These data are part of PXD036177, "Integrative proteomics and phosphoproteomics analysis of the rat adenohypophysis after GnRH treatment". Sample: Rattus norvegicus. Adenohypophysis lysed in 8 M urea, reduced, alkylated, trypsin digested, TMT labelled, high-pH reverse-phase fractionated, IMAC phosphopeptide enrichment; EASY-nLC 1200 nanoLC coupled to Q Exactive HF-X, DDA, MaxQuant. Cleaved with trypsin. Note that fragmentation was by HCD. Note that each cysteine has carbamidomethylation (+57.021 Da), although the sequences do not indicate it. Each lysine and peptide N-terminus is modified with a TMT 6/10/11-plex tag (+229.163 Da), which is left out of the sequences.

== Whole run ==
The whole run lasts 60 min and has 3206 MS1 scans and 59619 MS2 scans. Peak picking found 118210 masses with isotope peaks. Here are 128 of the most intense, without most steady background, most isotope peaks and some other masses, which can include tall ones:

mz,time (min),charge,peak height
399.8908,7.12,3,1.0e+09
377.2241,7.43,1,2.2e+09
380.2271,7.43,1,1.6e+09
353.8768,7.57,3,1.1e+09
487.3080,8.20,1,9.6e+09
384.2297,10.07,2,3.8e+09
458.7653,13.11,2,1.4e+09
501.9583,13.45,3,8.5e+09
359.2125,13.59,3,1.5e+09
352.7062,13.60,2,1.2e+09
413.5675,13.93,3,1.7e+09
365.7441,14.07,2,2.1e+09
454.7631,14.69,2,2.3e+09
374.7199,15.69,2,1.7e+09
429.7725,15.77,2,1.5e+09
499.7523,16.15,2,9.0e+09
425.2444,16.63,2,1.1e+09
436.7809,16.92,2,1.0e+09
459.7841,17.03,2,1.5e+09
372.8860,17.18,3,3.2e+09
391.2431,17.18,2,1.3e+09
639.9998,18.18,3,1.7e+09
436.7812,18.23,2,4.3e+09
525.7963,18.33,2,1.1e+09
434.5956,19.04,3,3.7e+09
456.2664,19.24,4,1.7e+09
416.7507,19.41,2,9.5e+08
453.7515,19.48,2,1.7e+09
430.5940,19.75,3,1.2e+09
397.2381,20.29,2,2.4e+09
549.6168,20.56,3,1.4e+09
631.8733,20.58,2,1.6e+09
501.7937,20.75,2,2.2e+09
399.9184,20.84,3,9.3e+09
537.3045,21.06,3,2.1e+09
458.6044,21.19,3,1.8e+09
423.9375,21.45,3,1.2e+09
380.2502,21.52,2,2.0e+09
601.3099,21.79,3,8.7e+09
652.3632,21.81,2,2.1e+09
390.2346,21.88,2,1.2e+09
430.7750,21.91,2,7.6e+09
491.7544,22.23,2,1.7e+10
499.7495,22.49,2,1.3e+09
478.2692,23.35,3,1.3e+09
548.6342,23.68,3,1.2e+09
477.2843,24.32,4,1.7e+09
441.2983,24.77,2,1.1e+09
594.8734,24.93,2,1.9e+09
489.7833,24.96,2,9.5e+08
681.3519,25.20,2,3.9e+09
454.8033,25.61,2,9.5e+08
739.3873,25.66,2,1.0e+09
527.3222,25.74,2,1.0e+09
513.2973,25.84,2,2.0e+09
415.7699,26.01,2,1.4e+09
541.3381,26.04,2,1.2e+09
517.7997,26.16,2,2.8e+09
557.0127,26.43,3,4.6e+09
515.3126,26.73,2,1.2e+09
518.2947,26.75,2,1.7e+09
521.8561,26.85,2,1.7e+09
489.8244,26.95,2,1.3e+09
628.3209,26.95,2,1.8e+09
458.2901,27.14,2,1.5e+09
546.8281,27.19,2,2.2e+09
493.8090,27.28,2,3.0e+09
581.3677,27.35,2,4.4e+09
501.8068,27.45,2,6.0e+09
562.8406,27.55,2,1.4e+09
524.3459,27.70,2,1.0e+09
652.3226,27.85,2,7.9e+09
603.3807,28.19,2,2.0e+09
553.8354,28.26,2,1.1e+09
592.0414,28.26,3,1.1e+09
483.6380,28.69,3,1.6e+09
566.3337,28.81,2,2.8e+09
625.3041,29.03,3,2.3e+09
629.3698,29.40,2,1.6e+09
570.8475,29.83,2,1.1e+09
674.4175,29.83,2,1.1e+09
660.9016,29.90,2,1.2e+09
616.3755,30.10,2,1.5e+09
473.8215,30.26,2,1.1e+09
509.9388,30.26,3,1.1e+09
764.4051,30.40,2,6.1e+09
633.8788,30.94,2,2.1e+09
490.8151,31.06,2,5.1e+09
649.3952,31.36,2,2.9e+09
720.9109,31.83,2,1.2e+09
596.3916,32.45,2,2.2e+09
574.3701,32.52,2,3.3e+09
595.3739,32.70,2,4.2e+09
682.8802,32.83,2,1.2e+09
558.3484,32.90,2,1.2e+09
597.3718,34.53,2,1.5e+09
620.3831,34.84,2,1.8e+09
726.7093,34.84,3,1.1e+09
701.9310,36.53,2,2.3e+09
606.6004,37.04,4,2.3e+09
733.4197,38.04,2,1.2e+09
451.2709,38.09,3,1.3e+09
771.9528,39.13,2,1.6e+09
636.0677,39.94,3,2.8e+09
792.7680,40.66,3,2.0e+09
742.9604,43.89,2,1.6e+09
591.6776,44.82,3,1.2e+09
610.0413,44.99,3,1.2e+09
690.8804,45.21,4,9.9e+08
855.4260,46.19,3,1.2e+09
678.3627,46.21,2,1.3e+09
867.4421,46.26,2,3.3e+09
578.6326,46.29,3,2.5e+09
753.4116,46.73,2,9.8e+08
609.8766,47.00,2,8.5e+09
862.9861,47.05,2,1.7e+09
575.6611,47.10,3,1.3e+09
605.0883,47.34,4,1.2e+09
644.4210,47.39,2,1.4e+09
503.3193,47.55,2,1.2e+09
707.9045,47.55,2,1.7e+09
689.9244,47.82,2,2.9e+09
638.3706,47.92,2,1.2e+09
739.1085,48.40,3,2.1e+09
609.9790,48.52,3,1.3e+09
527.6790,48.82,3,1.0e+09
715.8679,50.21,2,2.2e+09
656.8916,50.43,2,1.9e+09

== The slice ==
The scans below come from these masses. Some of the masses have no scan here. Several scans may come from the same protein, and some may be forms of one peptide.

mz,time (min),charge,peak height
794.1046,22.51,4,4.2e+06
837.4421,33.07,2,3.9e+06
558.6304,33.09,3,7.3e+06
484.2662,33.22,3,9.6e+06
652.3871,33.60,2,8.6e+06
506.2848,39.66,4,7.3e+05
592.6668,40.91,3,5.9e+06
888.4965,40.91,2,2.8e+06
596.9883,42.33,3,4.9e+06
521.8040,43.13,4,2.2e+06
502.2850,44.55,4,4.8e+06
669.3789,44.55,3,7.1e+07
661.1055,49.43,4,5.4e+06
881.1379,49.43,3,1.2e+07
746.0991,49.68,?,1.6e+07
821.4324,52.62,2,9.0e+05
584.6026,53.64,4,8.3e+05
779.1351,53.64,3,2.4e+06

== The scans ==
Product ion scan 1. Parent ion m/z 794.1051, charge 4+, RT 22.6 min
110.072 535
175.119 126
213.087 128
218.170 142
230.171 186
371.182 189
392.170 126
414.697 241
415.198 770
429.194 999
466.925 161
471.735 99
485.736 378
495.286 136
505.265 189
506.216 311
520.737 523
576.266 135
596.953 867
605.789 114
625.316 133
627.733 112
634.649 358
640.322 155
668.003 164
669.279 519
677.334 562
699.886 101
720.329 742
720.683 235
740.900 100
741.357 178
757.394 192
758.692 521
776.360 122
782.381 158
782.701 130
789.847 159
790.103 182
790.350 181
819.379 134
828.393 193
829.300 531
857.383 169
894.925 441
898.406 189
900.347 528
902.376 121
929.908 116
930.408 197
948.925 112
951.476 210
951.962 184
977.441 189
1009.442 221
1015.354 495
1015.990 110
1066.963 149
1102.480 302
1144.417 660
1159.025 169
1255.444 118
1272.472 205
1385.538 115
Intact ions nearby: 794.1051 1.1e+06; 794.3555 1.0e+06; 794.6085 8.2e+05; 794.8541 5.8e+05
Peak labels: [(175.119, "y(1)"), (392.170, "y(3)"), (506.216, "y(4)"), (669.279, "y(5)"), (829.300, "y(6)"), (900.347, "y(7)"), (1015.354, "y(8)"), (1144.417, "y(9)"), (1272.472, "y(10)"), (1385.538, "y(11)"), (1066.963, "y(15)²⁺"), (1102.480, "y(16)²⁺"), (1159.025, "y(17)²⁺"), (576.266, "b(3)"), (720.329, "b(5)"), (857.383, "b(6)"), (429.194, "b(6)²⁺"), (485.736, "b(7)²⁺"), (699.886, "b(9)²⁺"), (466.925, "b(9)³⁺"), (757.394, "b(10)²⁺"), (505.265, "b(10)³⁺"), (894.925, "b(12)²⁺"), (596.953, "b(12)³⁺"), (951.476, "b(13)²⁺"), (634.649, "b(13)³⁺"), (677.334, "b(14)³⁺"), (758.692, "b(16)³⁺"), (782.381, "b(17)³⁺"), (1255.444, "y(10)-NH3"), (627.733, "y(10)-H2O²⁺"), (828.393, "b(11)-H2O²⁺"), (789.847, "p-NH3⁴⁺"), (110.072, "H immonium"), (230.171, "intact tag"), (790.103, "p-NH3⁴⁺ iso1"), (790.350, "p-NH3⁴⁺ iso2")]
Best match: CGESGHLAKDCDLQEDACYNCGR, 0.99
Protein: CCHC-type zinc finger nucleic acid binding protein (Cnbp, P62634)

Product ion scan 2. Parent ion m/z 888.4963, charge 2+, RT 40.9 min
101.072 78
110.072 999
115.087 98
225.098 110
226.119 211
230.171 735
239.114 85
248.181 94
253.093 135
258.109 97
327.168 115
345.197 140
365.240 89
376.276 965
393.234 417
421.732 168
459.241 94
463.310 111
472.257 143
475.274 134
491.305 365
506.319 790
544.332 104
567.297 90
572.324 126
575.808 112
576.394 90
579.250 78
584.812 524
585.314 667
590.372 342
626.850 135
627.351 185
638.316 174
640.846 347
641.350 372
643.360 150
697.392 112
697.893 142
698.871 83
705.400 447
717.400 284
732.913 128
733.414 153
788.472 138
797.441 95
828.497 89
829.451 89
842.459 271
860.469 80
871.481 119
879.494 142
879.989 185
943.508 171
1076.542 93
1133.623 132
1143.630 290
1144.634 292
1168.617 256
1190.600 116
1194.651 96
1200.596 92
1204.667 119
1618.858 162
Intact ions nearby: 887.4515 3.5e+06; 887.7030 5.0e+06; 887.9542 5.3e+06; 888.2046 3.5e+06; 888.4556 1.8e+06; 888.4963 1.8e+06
Peak labels: [(376.276, "y(1)"), (463.310, "y(2)"), (576.394, "y(3)"), (1133.623, "y(8)"), (1204.667, "y(9)"), (345.197, "b(1)"), (459.241, "b(2)"), (572.324, "b(3)"), (643.360, "b(4)"), (1200.596, "b(9)"), (544.332, "a(3)"), (879.494, "p-H2O²⁺"), (879.989, "p-NH3²⁺"), (230.171, "intact tag")]
Best match: DNIAGEELELSK, 0.99
Protein: Protein cordon-bleu (Cobl, D3ZUI5)
Likely also present: YLPPQTVDHIAQEQEGDLDPQTHDVDK (4+), giving y(2) 491.305, b(2) 506.319, y(3) 590.372, y(4) 705.400, y(5) 842.459, y(6) 943.508, b(8) 1143.630, y(8) 1168.617

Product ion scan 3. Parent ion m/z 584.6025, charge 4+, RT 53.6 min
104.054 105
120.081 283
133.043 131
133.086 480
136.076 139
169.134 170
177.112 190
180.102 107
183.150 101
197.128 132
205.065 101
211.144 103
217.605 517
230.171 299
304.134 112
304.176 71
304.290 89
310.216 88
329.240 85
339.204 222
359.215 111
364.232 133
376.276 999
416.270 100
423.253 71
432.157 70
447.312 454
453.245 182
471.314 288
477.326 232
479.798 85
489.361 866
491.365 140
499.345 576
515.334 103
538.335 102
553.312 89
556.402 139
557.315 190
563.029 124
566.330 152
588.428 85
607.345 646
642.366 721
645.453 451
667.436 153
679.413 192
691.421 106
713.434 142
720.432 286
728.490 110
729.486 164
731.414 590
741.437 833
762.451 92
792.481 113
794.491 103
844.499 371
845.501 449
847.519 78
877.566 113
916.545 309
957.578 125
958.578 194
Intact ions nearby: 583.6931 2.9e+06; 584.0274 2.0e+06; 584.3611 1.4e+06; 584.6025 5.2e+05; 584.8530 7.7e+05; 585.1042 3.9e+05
Peak labels: [(376.276, "y(1)"), (447.312, "y(2)"), (607.345, "y(3)"), (304.176, "y(3)²⁺"), (720.432, "y(4)"), (916.545, "y(6)"), (847.519, "y(13)²⁺"), (329.240, "b(1)"), (416.270, "b(2)"), (642.366, "b(4)"), (741.437, "b(5)"), (310.216, "VPL internal"), (339.204, "PLQ internal"), (453.245, "PLQN internal"), (566.330, "PLQNI internal"), (679.413, "PLQNIL internal"), (133.043, "C(cam) immonium"), (230.171, "intact tag")]
Best match: VSPEVPLQNILPVICAK, 0.99
Protein: Protein cordon-bleu (Cobl, D3ZUI5)
Likely also present: TLATDILM[Oxidation]GVLK (3+), giving y(2) 489.361, y(3) 588.428, y(4) 645.453, b(5) 731.414, b(6) 844.499

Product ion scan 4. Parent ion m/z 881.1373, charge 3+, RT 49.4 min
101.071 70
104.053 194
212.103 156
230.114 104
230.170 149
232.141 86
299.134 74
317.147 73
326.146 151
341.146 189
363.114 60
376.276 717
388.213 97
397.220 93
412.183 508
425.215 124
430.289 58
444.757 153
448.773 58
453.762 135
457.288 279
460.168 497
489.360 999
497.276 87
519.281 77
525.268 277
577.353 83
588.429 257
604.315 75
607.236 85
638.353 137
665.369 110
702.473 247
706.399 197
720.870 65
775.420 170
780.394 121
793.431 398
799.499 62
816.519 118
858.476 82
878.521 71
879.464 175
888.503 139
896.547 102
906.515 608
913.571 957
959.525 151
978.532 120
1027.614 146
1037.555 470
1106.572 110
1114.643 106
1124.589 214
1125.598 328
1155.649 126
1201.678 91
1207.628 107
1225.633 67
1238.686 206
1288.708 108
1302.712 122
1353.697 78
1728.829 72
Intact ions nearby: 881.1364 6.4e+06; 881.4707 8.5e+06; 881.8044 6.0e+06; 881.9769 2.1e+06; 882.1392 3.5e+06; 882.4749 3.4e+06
Peak labels: [(376.276, "y(1)"), (489.360, "y(2)"), (588.429, "y(3)"), (702.473, "y(4)"), (816.519, "y(5)"), (913.571, "y(6)"), (457.288, "y(6)²⁺"), (1027.614, "y(7)"), (1114.643, "y(8)"), (1201.678, "y(9)"), (1288.708, "y(10)"), (1106.572, "y(18)²⁺"), (430.289, "b(2)"), (577.353, "b(3)"), (706.399, "b(4)"), (793.431, "b(5)"), (906.515, "b(6)"), (1037.555, "b(7)"), (1124.589, "b(8)"), (1225.633, "b(9)"), (1353.697, "b(10)"), (1728.829, "b(14)"), (896.547, "y(6)-NH3"), (448.773, "y(6)-NH3²⁺"), (775.420, "b(5)-H2O"), (888.503, "b(6)-H2O"), (1207.628, "b(9)-H2O"), (878.521, "a(6)"), (212.103, "NP internal"), (230.114, "TQ internal"), (299.134, "SNP internal"), (317.147, "STQ internal"), (326.146, "NPN internal"), (425.215, "PNNV internal"), (101.071, "Q immonium"), (104.053, "M immonium"), (230.170, "intact tag")]
Best match: SLFESIMSTQSSSNPNNVLK, 0.99
Protein: Phosphoribosylformylglycinamidine synthase (Pfas, D4AB17)

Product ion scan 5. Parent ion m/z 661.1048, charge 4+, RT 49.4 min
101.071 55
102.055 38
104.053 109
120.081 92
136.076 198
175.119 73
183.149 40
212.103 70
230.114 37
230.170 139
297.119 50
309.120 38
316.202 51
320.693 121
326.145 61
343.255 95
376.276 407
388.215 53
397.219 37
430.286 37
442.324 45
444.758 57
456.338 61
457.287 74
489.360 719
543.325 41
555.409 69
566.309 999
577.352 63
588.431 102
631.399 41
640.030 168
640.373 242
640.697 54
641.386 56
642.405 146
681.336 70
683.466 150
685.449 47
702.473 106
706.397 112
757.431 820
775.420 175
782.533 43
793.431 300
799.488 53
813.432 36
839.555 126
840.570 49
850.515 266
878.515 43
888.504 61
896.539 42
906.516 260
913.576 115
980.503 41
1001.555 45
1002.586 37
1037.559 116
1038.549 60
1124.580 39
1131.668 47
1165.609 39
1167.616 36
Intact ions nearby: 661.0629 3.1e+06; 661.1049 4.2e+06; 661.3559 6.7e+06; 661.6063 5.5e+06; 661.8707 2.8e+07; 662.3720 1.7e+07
The same neutral mass as scan 4, at another charge and at about the same time. Recurring here: that scan's b(7), b(8), y(1), y(2), y(3), y(4), y(6) and y(6)²⁺.
Peak labels: [(376.276, "y(1)"), (489.360, "y(2)"), (588.431, "y(3)"), (702.473, "y(4)"), (913.576, "y(6)"), (457.287, "y(6)²⁺"), (430.286, "b(2)"), (577.352, "b(3)"), (706.397, "b(4)"), (793.431, "b(5)"), (906.516, "b(6)"), (1037.559, "b(7)"), (1124.580, "b(8)"), (685.449, "y(4)-NH3"), (799.488, "y(5)-NH3"), (896.539, "y(6)-NH3"), (775.420, "b(5)-H2O"), (888.504, "b(6)-H2O"), (878.515, "a(6)"), (326.145, "NPN internal"), (101.071, "Q immonium"), (102.055, "E immonium"), (104.053, "M immonium"), (120.081, "F immonium"), (230.170, "intact tag")]
Best match: SLFESIMSTQSSSNPNNVLK, 0.99
Protein: Phosphoribosylformylglycinamidine synthase (Pfas, D4AB17)
Likely also present: VLIQVGYEPLPPTIGR (3+), giving y(1) 175.119, b(2) 442.324, y(5) 543.325, b(3) 555.409, b(4) 683.466, b(5) 782.533, b(6) 839.555, y(8) 850.515, b(8) 1131.668

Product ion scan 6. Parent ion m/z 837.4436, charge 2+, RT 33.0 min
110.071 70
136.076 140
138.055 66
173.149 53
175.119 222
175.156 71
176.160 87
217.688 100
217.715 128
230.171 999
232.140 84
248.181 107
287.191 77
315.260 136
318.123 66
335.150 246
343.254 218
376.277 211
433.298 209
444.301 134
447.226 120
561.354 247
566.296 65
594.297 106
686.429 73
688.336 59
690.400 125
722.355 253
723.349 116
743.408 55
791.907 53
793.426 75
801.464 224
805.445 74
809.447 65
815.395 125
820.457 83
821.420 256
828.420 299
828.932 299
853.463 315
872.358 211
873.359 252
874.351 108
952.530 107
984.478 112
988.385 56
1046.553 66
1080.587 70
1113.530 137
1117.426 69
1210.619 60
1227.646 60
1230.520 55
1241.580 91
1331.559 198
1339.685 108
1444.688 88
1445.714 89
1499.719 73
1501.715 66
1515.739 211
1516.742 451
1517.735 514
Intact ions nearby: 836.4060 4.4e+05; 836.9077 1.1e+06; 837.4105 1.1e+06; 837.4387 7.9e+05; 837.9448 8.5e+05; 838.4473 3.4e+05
Peak labels: [(376.277, "y(1)"), (433.298, "y(2)"), (561.354, "y(3)"), (690.400, "y(4)"), (853.463, "y(5)"), (952.530, "y(6)"), (1080.587, "y(7)"), (1227.646, "y(8)"), (287.191, "b(1)"), (447.226, "b(2)"), (594.297, "b(3)"), (722.355, "b(4)"), (821.420, "b(5)"), (984.478, "b(6)"), (1113.530, "b(7)"), (1241.580, "b(8)"), (1210.619, "y(8)-NH3"), (566.296, "a(3)"), (793.426, "a(5)"), (828.420, "p-H2O²⁺"), (828.932, "p-NH3²⁺"), (136.076, "Y immonium"), (230.171, "intact tag")]
Best match: GCFQVYEQGK, 0.99
Protein: Activin receptor type-1 (Acvr1, P80201)

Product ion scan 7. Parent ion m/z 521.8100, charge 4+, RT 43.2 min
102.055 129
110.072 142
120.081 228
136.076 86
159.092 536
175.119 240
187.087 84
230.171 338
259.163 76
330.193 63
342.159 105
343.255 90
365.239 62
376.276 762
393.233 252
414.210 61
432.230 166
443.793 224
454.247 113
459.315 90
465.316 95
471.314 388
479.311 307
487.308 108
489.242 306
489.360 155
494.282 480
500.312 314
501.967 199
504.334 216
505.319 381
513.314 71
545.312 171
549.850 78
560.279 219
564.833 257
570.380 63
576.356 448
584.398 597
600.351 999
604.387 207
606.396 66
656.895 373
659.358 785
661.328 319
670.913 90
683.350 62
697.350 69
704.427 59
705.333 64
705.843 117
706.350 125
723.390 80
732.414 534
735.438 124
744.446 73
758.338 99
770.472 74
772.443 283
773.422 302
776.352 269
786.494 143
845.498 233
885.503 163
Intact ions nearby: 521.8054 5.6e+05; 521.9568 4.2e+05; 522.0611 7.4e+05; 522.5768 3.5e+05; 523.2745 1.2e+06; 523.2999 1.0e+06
Peak labels: [(376.276, "y(1)"), (505.319, "y(2)"), (786.494, "y(5)"), (500.312, "y(7)²⁺"), (564.833, "y(8)²⁺"), (600.351, "y(9)²⁺"), (656.895, "y(10)²⁺"), (432.230, "b(2)"), (545.312, "b(3)"), (659.358, "b(4)"), (772.443, "b(5)"), (487.308, "y(2)-H2O"), (704.427, "y(11)-H2O²⁺"), (744.446, "a(5)"), (414.210, "AEGR internal"), (102.055, "E immonium"), (230.171, "intact tag")]
Best match: DSINILAEGRPALEK, 0.98
Protein: Phosphoribosylformylglycinamidine synthase (Pfas, D4AB17)

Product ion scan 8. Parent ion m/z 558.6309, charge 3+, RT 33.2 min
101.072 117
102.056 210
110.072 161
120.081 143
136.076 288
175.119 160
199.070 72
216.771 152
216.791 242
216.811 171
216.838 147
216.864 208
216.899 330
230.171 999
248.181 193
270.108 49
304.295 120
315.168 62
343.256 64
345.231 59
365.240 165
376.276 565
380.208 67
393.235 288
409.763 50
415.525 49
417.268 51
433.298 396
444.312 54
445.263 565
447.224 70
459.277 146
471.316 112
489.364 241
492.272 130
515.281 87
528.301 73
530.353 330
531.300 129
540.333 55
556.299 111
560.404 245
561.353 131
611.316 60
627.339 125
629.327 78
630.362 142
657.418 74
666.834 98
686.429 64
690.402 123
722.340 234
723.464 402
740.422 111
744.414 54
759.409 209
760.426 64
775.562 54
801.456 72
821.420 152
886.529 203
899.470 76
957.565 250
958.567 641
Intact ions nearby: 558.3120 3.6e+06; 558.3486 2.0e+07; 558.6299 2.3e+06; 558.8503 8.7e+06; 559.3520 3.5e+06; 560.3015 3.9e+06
Same neutral mass as scan 6, at another charge and at about the same time. Shared peaks include that scan's b(2), b(5), y(1), y(2), y(3) and y(4).
Peak labels: [(376.276, "y(1)"), (433.298, "y(2)"), (561.353, "y(3)"), (690.402, "y(4)"), (447.224, "b(2)"), (821.420, "b(5)"), (101.072, "Q immonium"), (102.056, "E immonium"), (120.081, "F immonium"), (136.076, "Y immonium"), (230.171, "intact tag")]
Best match: GCFQVYEQGK, 0.99
Protein: Activin receptor type-1 (Acvr1, P80201)

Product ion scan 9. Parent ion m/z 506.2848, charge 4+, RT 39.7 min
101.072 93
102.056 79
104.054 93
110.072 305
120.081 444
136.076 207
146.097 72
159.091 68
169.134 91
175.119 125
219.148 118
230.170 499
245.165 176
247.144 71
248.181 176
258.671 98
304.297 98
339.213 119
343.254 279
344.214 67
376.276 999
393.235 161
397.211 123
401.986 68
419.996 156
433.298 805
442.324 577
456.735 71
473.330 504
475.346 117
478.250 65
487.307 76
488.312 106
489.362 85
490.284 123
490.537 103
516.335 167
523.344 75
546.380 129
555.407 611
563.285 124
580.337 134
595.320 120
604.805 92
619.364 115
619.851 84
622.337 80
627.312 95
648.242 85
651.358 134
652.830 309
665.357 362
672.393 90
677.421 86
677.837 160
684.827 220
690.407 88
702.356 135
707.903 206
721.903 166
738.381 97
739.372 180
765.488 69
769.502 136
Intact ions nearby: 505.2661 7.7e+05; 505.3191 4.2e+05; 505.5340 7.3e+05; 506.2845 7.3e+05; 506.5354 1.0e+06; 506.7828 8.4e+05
Peak labels: [(376.276, "y(1)"), (433.298, "y(2)"), (580.337, "y(3)"), (627.312, "y(8)²⁺"), (684.827, "y(9)²⁺"), (343.254, "b(1)"), (442.324, "b(2)"), (555.407, "b(3)"), (769.502, "b(5)"), (665.357, "b(9)²⁺"), (721.903, "b(10)²⁺"), (516.335, "y(3)-CH4SO"), (652.830, "y(9)-CH4SO²⁺"), (490.284, "p-CH4SO⁴⁺"), (102.056, "E immonium"), (104.054, "M immonium"), (230.170, "intact tag"), (490.537, "p-CH4SO⁴⁺ iso1")]
Best match: IVLVDDRECLM[Oxidation]GK, 0.99
Protein: Phosphoribosylformylglycinamidine synthase (Pfas, D4AB17)

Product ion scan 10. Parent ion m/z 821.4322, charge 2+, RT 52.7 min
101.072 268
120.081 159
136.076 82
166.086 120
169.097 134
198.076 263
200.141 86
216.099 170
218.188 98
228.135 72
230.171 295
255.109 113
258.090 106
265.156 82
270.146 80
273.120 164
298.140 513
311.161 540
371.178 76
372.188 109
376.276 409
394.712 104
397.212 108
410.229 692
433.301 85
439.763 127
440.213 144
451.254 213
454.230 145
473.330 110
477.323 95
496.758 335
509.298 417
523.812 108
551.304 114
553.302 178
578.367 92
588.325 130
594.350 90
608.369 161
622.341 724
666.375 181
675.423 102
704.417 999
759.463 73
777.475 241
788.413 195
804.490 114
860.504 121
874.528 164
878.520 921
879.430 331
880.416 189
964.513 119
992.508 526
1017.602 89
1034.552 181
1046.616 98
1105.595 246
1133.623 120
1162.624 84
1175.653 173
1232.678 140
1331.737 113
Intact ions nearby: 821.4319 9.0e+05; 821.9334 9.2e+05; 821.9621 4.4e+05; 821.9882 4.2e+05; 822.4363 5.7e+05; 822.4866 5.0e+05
Peak labels: [(166.086, "y(1)"), (265.156, "y(2)"), (551.304, "b(3)"), (622.341, "b(4)"), (879.430, "b(6)"), (992.508, "b(7)"), (1105.595, "b(8)"), (1162.624, "b(9)"), (594.350, "a(4)"), (964.513, "a(7)"), (101.072, "Q immonium"), (120.081, "F immonium"), (230.171, "intact tag")]
Best match: FSSAPCLLGSQVF, 0.99
Protein: E3 ubiquitin-protein ligase TRIM35 (Trim35, Q5RKG6)

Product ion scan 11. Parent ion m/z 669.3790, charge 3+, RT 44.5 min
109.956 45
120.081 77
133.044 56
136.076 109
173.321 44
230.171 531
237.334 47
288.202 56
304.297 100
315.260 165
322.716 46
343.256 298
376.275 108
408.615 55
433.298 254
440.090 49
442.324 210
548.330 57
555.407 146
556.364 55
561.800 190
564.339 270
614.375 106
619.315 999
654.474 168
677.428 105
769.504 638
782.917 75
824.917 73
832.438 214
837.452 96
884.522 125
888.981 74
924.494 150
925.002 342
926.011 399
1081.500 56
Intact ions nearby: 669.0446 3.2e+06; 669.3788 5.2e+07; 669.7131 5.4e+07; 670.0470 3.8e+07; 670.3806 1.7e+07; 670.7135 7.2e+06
Compared with scan 9, this peptide measures about 15.99 Da lighter. Recurring here: that scan's b(1), b(2), b(3), b(5), y(1) and y(2). Moved by the same mass, divided by the ion's charge: scan 9's y(3) to 564.339, y(8)²⁺ to 619.315.
Peak labels: [(376.275, "y(1)"), (433.298, "y(2)"), (564.339, "y(3)"), (677.428, "y(4)"), (837.452, "y(5)"), (561.800, "y(7)²⁺"), (619.315, "y(8)²⁺"), (782.917, "y(11)²⁺"), (832.438, "y(12)²⁺"), (343.256, "b(1)"), (442.324, "b(2)"), (555.407, "b(3)"), (654.474, "b(4)"), (769.504, "b(5)"), (884.522, "b(6)"), (315.260, "a(1)"), (133.044, "C(cam) immonium"), (230.171, "intact tag")]
Best match: IVLVDDRECLMGK, 0.99
Protein: Phosphoribosylformylglycinamidine synthase (Pfas, D4AB17)

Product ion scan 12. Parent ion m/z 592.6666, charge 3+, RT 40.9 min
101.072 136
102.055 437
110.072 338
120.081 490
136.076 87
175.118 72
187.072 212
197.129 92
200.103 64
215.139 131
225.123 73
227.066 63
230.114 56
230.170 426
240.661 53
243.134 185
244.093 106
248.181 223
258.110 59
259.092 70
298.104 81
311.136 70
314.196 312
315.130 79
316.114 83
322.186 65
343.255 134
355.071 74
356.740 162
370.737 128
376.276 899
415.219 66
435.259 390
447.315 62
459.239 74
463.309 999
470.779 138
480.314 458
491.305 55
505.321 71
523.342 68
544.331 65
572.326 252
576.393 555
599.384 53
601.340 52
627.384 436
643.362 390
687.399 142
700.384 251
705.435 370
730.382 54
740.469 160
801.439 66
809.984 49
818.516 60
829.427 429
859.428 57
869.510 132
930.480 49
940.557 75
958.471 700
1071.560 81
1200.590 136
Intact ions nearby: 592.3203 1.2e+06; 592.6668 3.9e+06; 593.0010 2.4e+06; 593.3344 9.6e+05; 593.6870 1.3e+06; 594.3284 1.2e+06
The same neutral mass as scan 2, in a different charge state and at about the same time. Recurring here: that scan's b(2), b(3), b(4), b(9), y(1), y(2) and y(3).
Peak labels: [(376.276, "y(1)"), (463.309, "y(2)"), (576.393, "y(3)"), (705.435, "y(4)"), (818.516, "y(5)"), (459.239, "b(2)"), (572.326, "b(3)"), (643.362, "b(4)"), (700.384, "b(5)"), (829.427, "b(6)"), (958.471, "b(7)"), (1071.560, "b(8)"), (1200.590, "b(9)"), (544.331, "a(3)"), (930.480, "a(7)"), (187.072, "GE internal"), (215.139, "EL-CO internal"), (225.123, "EL-H2O internal"), (243.134, "EL internal"), (258.110, "AGE internal"), (259.092, "EE internal"), (298.104, "GEE-H2O internal"), (316.114, "GEE internal"), (102.055, "E immonium"), (230.170, "intact tag")]
Best match: DNIAGEELELSK, 0.99
Protein: Protein cordon-bleu (Cobl, D3ZUI5)

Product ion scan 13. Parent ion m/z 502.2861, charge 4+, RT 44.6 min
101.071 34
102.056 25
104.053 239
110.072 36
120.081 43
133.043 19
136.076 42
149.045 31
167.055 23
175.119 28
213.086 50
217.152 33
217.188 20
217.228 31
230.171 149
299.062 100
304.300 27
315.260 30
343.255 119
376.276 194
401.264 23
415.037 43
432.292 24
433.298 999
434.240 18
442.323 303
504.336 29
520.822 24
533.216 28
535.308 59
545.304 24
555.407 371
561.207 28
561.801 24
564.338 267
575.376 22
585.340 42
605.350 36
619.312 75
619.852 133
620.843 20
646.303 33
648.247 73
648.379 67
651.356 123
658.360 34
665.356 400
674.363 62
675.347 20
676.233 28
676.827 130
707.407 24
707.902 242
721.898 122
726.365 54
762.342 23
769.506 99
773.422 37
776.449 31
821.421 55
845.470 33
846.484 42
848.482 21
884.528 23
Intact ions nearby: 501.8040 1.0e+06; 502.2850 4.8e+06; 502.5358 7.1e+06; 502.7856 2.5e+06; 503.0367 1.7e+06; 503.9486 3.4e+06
The same neutral mass as scan 11, at another charge and at about the same time. Recurring here: scan 11's b(3), b(5), b(6), y(1), y(2), y(3), y(7)²⁺ and y(8)²⁺.
Peak labels: [(376.276, "y(1)"), (433.298, "y(2)"), (217.152, "y(2)²⁺"), (564.338, "y(3)"), (561.801, "y(7)²⁺"), (619.312, "y(8)²⁺"), (676.827, "y(9)²⁺"), (726.365, "y(10)²⁺"), (343.255, "b(1)"), (442.323, "b(2)"), (555.407, "b(3)"), (769.506, "b(5)"), (884.528, "b(6)"), (520.822, "b(7)²⁺"), (585.340, "b(8)²⁺"), (665.356, "b(9)²⁺"), (721.898, "b(10)²⁺"), (315.260, "a(1)"), (561.207, "DREC internal"), (102.056, "E immonium"), (104.053, "M immonium"), (133.043, "C(cam) immonium"), (230.171, "intact tag")]
Best match: IVLVDDRECLMGK, 0.99
Protein: Phosphoribosylformylglycinamidine synthase (Pfas, D4AB17)

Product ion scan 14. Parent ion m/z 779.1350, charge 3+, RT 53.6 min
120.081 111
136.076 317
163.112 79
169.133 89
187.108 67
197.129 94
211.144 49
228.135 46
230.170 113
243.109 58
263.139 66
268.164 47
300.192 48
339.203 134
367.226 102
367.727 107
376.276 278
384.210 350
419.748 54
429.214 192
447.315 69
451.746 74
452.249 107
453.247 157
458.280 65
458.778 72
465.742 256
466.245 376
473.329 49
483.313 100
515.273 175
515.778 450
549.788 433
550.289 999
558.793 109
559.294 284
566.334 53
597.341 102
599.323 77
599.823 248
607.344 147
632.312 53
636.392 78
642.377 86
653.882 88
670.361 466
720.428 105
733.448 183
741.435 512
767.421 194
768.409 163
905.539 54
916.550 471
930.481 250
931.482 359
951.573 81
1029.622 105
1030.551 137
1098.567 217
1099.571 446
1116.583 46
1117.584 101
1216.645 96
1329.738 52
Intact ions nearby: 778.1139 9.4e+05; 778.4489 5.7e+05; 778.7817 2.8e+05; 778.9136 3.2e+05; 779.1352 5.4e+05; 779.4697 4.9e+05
The same neutral mass as scan 3, in a different charge state and at about the same time. The peaks in common include that scan's b(5), y(1), y(2), y(3), y(4) and y(6).
Peak labels: [(376.276, "y(1)"), (447.315, "y(2)"), (607.344, "y(3)"), (720.428, "y(4)"), (916.550, "y(6)"), (458.778, "y(6)²⁺"), (741.435, "b(5)"), (951.573, "b(7)"), (230.170, "intact tag")]
Best match: VSPEVPLQNILPVICAK, 0.99
Protein: Protein cordon-bleu (Cobl, D3ZUI5)
Likely also present: GPVPWYTINLDLPPYK (3+), giving b(3) 483.313, y(3) 636.392, y(4) 733.448, b(7) 1030.551

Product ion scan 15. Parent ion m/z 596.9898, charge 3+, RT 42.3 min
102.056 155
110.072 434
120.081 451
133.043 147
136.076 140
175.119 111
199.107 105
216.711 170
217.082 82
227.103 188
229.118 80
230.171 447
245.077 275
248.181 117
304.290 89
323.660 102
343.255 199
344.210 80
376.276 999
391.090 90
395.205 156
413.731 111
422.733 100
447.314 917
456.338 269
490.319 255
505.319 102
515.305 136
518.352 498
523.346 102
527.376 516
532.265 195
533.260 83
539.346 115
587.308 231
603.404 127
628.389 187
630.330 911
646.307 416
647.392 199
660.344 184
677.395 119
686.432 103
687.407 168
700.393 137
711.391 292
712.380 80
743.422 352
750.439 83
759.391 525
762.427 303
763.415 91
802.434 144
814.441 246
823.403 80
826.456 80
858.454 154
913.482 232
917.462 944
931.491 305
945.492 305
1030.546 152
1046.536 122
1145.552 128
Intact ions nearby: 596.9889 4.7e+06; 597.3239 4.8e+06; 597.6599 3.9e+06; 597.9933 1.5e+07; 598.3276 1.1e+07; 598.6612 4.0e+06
Peak labels: [(175.119, "y(1)"), (395.205, "y(3)"), (532.265, "y(4)"), (646.307, "y(5)"), (323.660, "y(5)²⁺"), (759.391, "y(6)"), (858.454, "y(7)"), (945.492, "y(8)"), (1046.536, "y(9)"), (515.305, "b(3)"), (630.330, "b(4)"), (743.422, "b(5)"), (931.491, "b(7)"), (1030.546, "b(8)"), (826.456, "b(6)-H2O"), (913.482, "b(7)-H2O"), (110.072, "H immonium"), (136.076, "Y immonium"), (230.171, "intact tag")]
Best match: VADDLTSVINHGYR, 0.99
Protein: E3 ubiquitin-protein ligase TRIM35 (Trim35, Q5RKG6)

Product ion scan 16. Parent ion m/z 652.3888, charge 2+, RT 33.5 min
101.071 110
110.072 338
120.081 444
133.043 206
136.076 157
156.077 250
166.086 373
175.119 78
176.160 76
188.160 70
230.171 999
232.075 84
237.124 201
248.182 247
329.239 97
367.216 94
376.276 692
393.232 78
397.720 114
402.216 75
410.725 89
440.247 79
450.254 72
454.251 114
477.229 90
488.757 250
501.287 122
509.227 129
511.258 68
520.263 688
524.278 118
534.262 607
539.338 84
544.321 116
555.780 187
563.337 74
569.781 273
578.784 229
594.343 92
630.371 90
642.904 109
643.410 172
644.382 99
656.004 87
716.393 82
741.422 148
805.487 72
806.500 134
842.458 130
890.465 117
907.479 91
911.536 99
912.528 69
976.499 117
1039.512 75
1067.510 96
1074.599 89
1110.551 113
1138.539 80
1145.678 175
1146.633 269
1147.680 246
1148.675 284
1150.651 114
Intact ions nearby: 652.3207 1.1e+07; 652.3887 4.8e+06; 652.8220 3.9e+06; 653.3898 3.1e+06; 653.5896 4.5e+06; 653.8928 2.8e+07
Peak labels: [(376.276, "y(1)"), (539.338, "y(2)"), (911.536, "y(6)"), (393.232, "b(1)"), (450.254, "b(2)"), (563.337, "b(3)"), (136.076, "Y immonium"), (230.171, "intact tag")]
Best match: YGLTTYK, 0.90
Protein: Protein cordon-bleu (Cobl, D3ZUI5)

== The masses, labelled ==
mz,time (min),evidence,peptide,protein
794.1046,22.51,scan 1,CGESGHLAKDCDLQEDACYNCGR,Cnbp
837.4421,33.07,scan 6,GCFQVYEQGK,Acvr1
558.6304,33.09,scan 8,GCFQVYEQGK,Acvr1
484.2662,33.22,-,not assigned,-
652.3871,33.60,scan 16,YGLTTYK,Cobl
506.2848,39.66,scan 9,IVLVDDRECLM[Oxidation]GK,Pfas
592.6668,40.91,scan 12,DNIAGEELELSK,Cobl
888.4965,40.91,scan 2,DNIAGEELELSK,Cobl
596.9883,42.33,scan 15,VADDLTSVINHGYR,Trim35
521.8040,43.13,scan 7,DSINILAEGRPALEK,Pfas
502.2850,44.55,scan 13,IVLVDDRECLMGK,Pfas
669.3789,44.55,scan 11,IVLVDDRECLMGK,Pfas
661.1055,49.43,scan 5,SLFESIMSTQSSSNPNNVLK,Pfas
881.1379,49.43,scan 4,SLFESIMSTQSSSNPNNVLK,Pfas
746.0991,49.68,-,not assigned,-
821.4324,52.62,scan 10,FSSAPCLLGSQVF,Trim35
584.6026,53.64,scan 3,VSPEVPLQNILPVICAK,Cobl
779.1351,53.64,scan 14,VSPEVPLQNILPVICAK,Cobl

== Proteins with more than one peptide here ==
- Scans 2, 3, 12, 14 and 16: 3 peptides of Protein cordon-bleu (Cobl, D3ZUI5). These scans cover residues 155-171, 184-195 and 576-582 of its 1133 residues.
- Scans 4, 5, 7, 9, 11 and 13: 3 peptides of Phosphoribosylformylglycinamidine synthase (Pfas, D4AB17). These scans cover residues 172-186, 249-268 and 598-610 of its 1337 residues.
- Scans 10 and 15: 2 peptides of E3 ubiquitin-protein ligase TRIM35 (Trim35, Q5RKG6). These scans cover residues 317-330 and 339-351 of its 501 residues.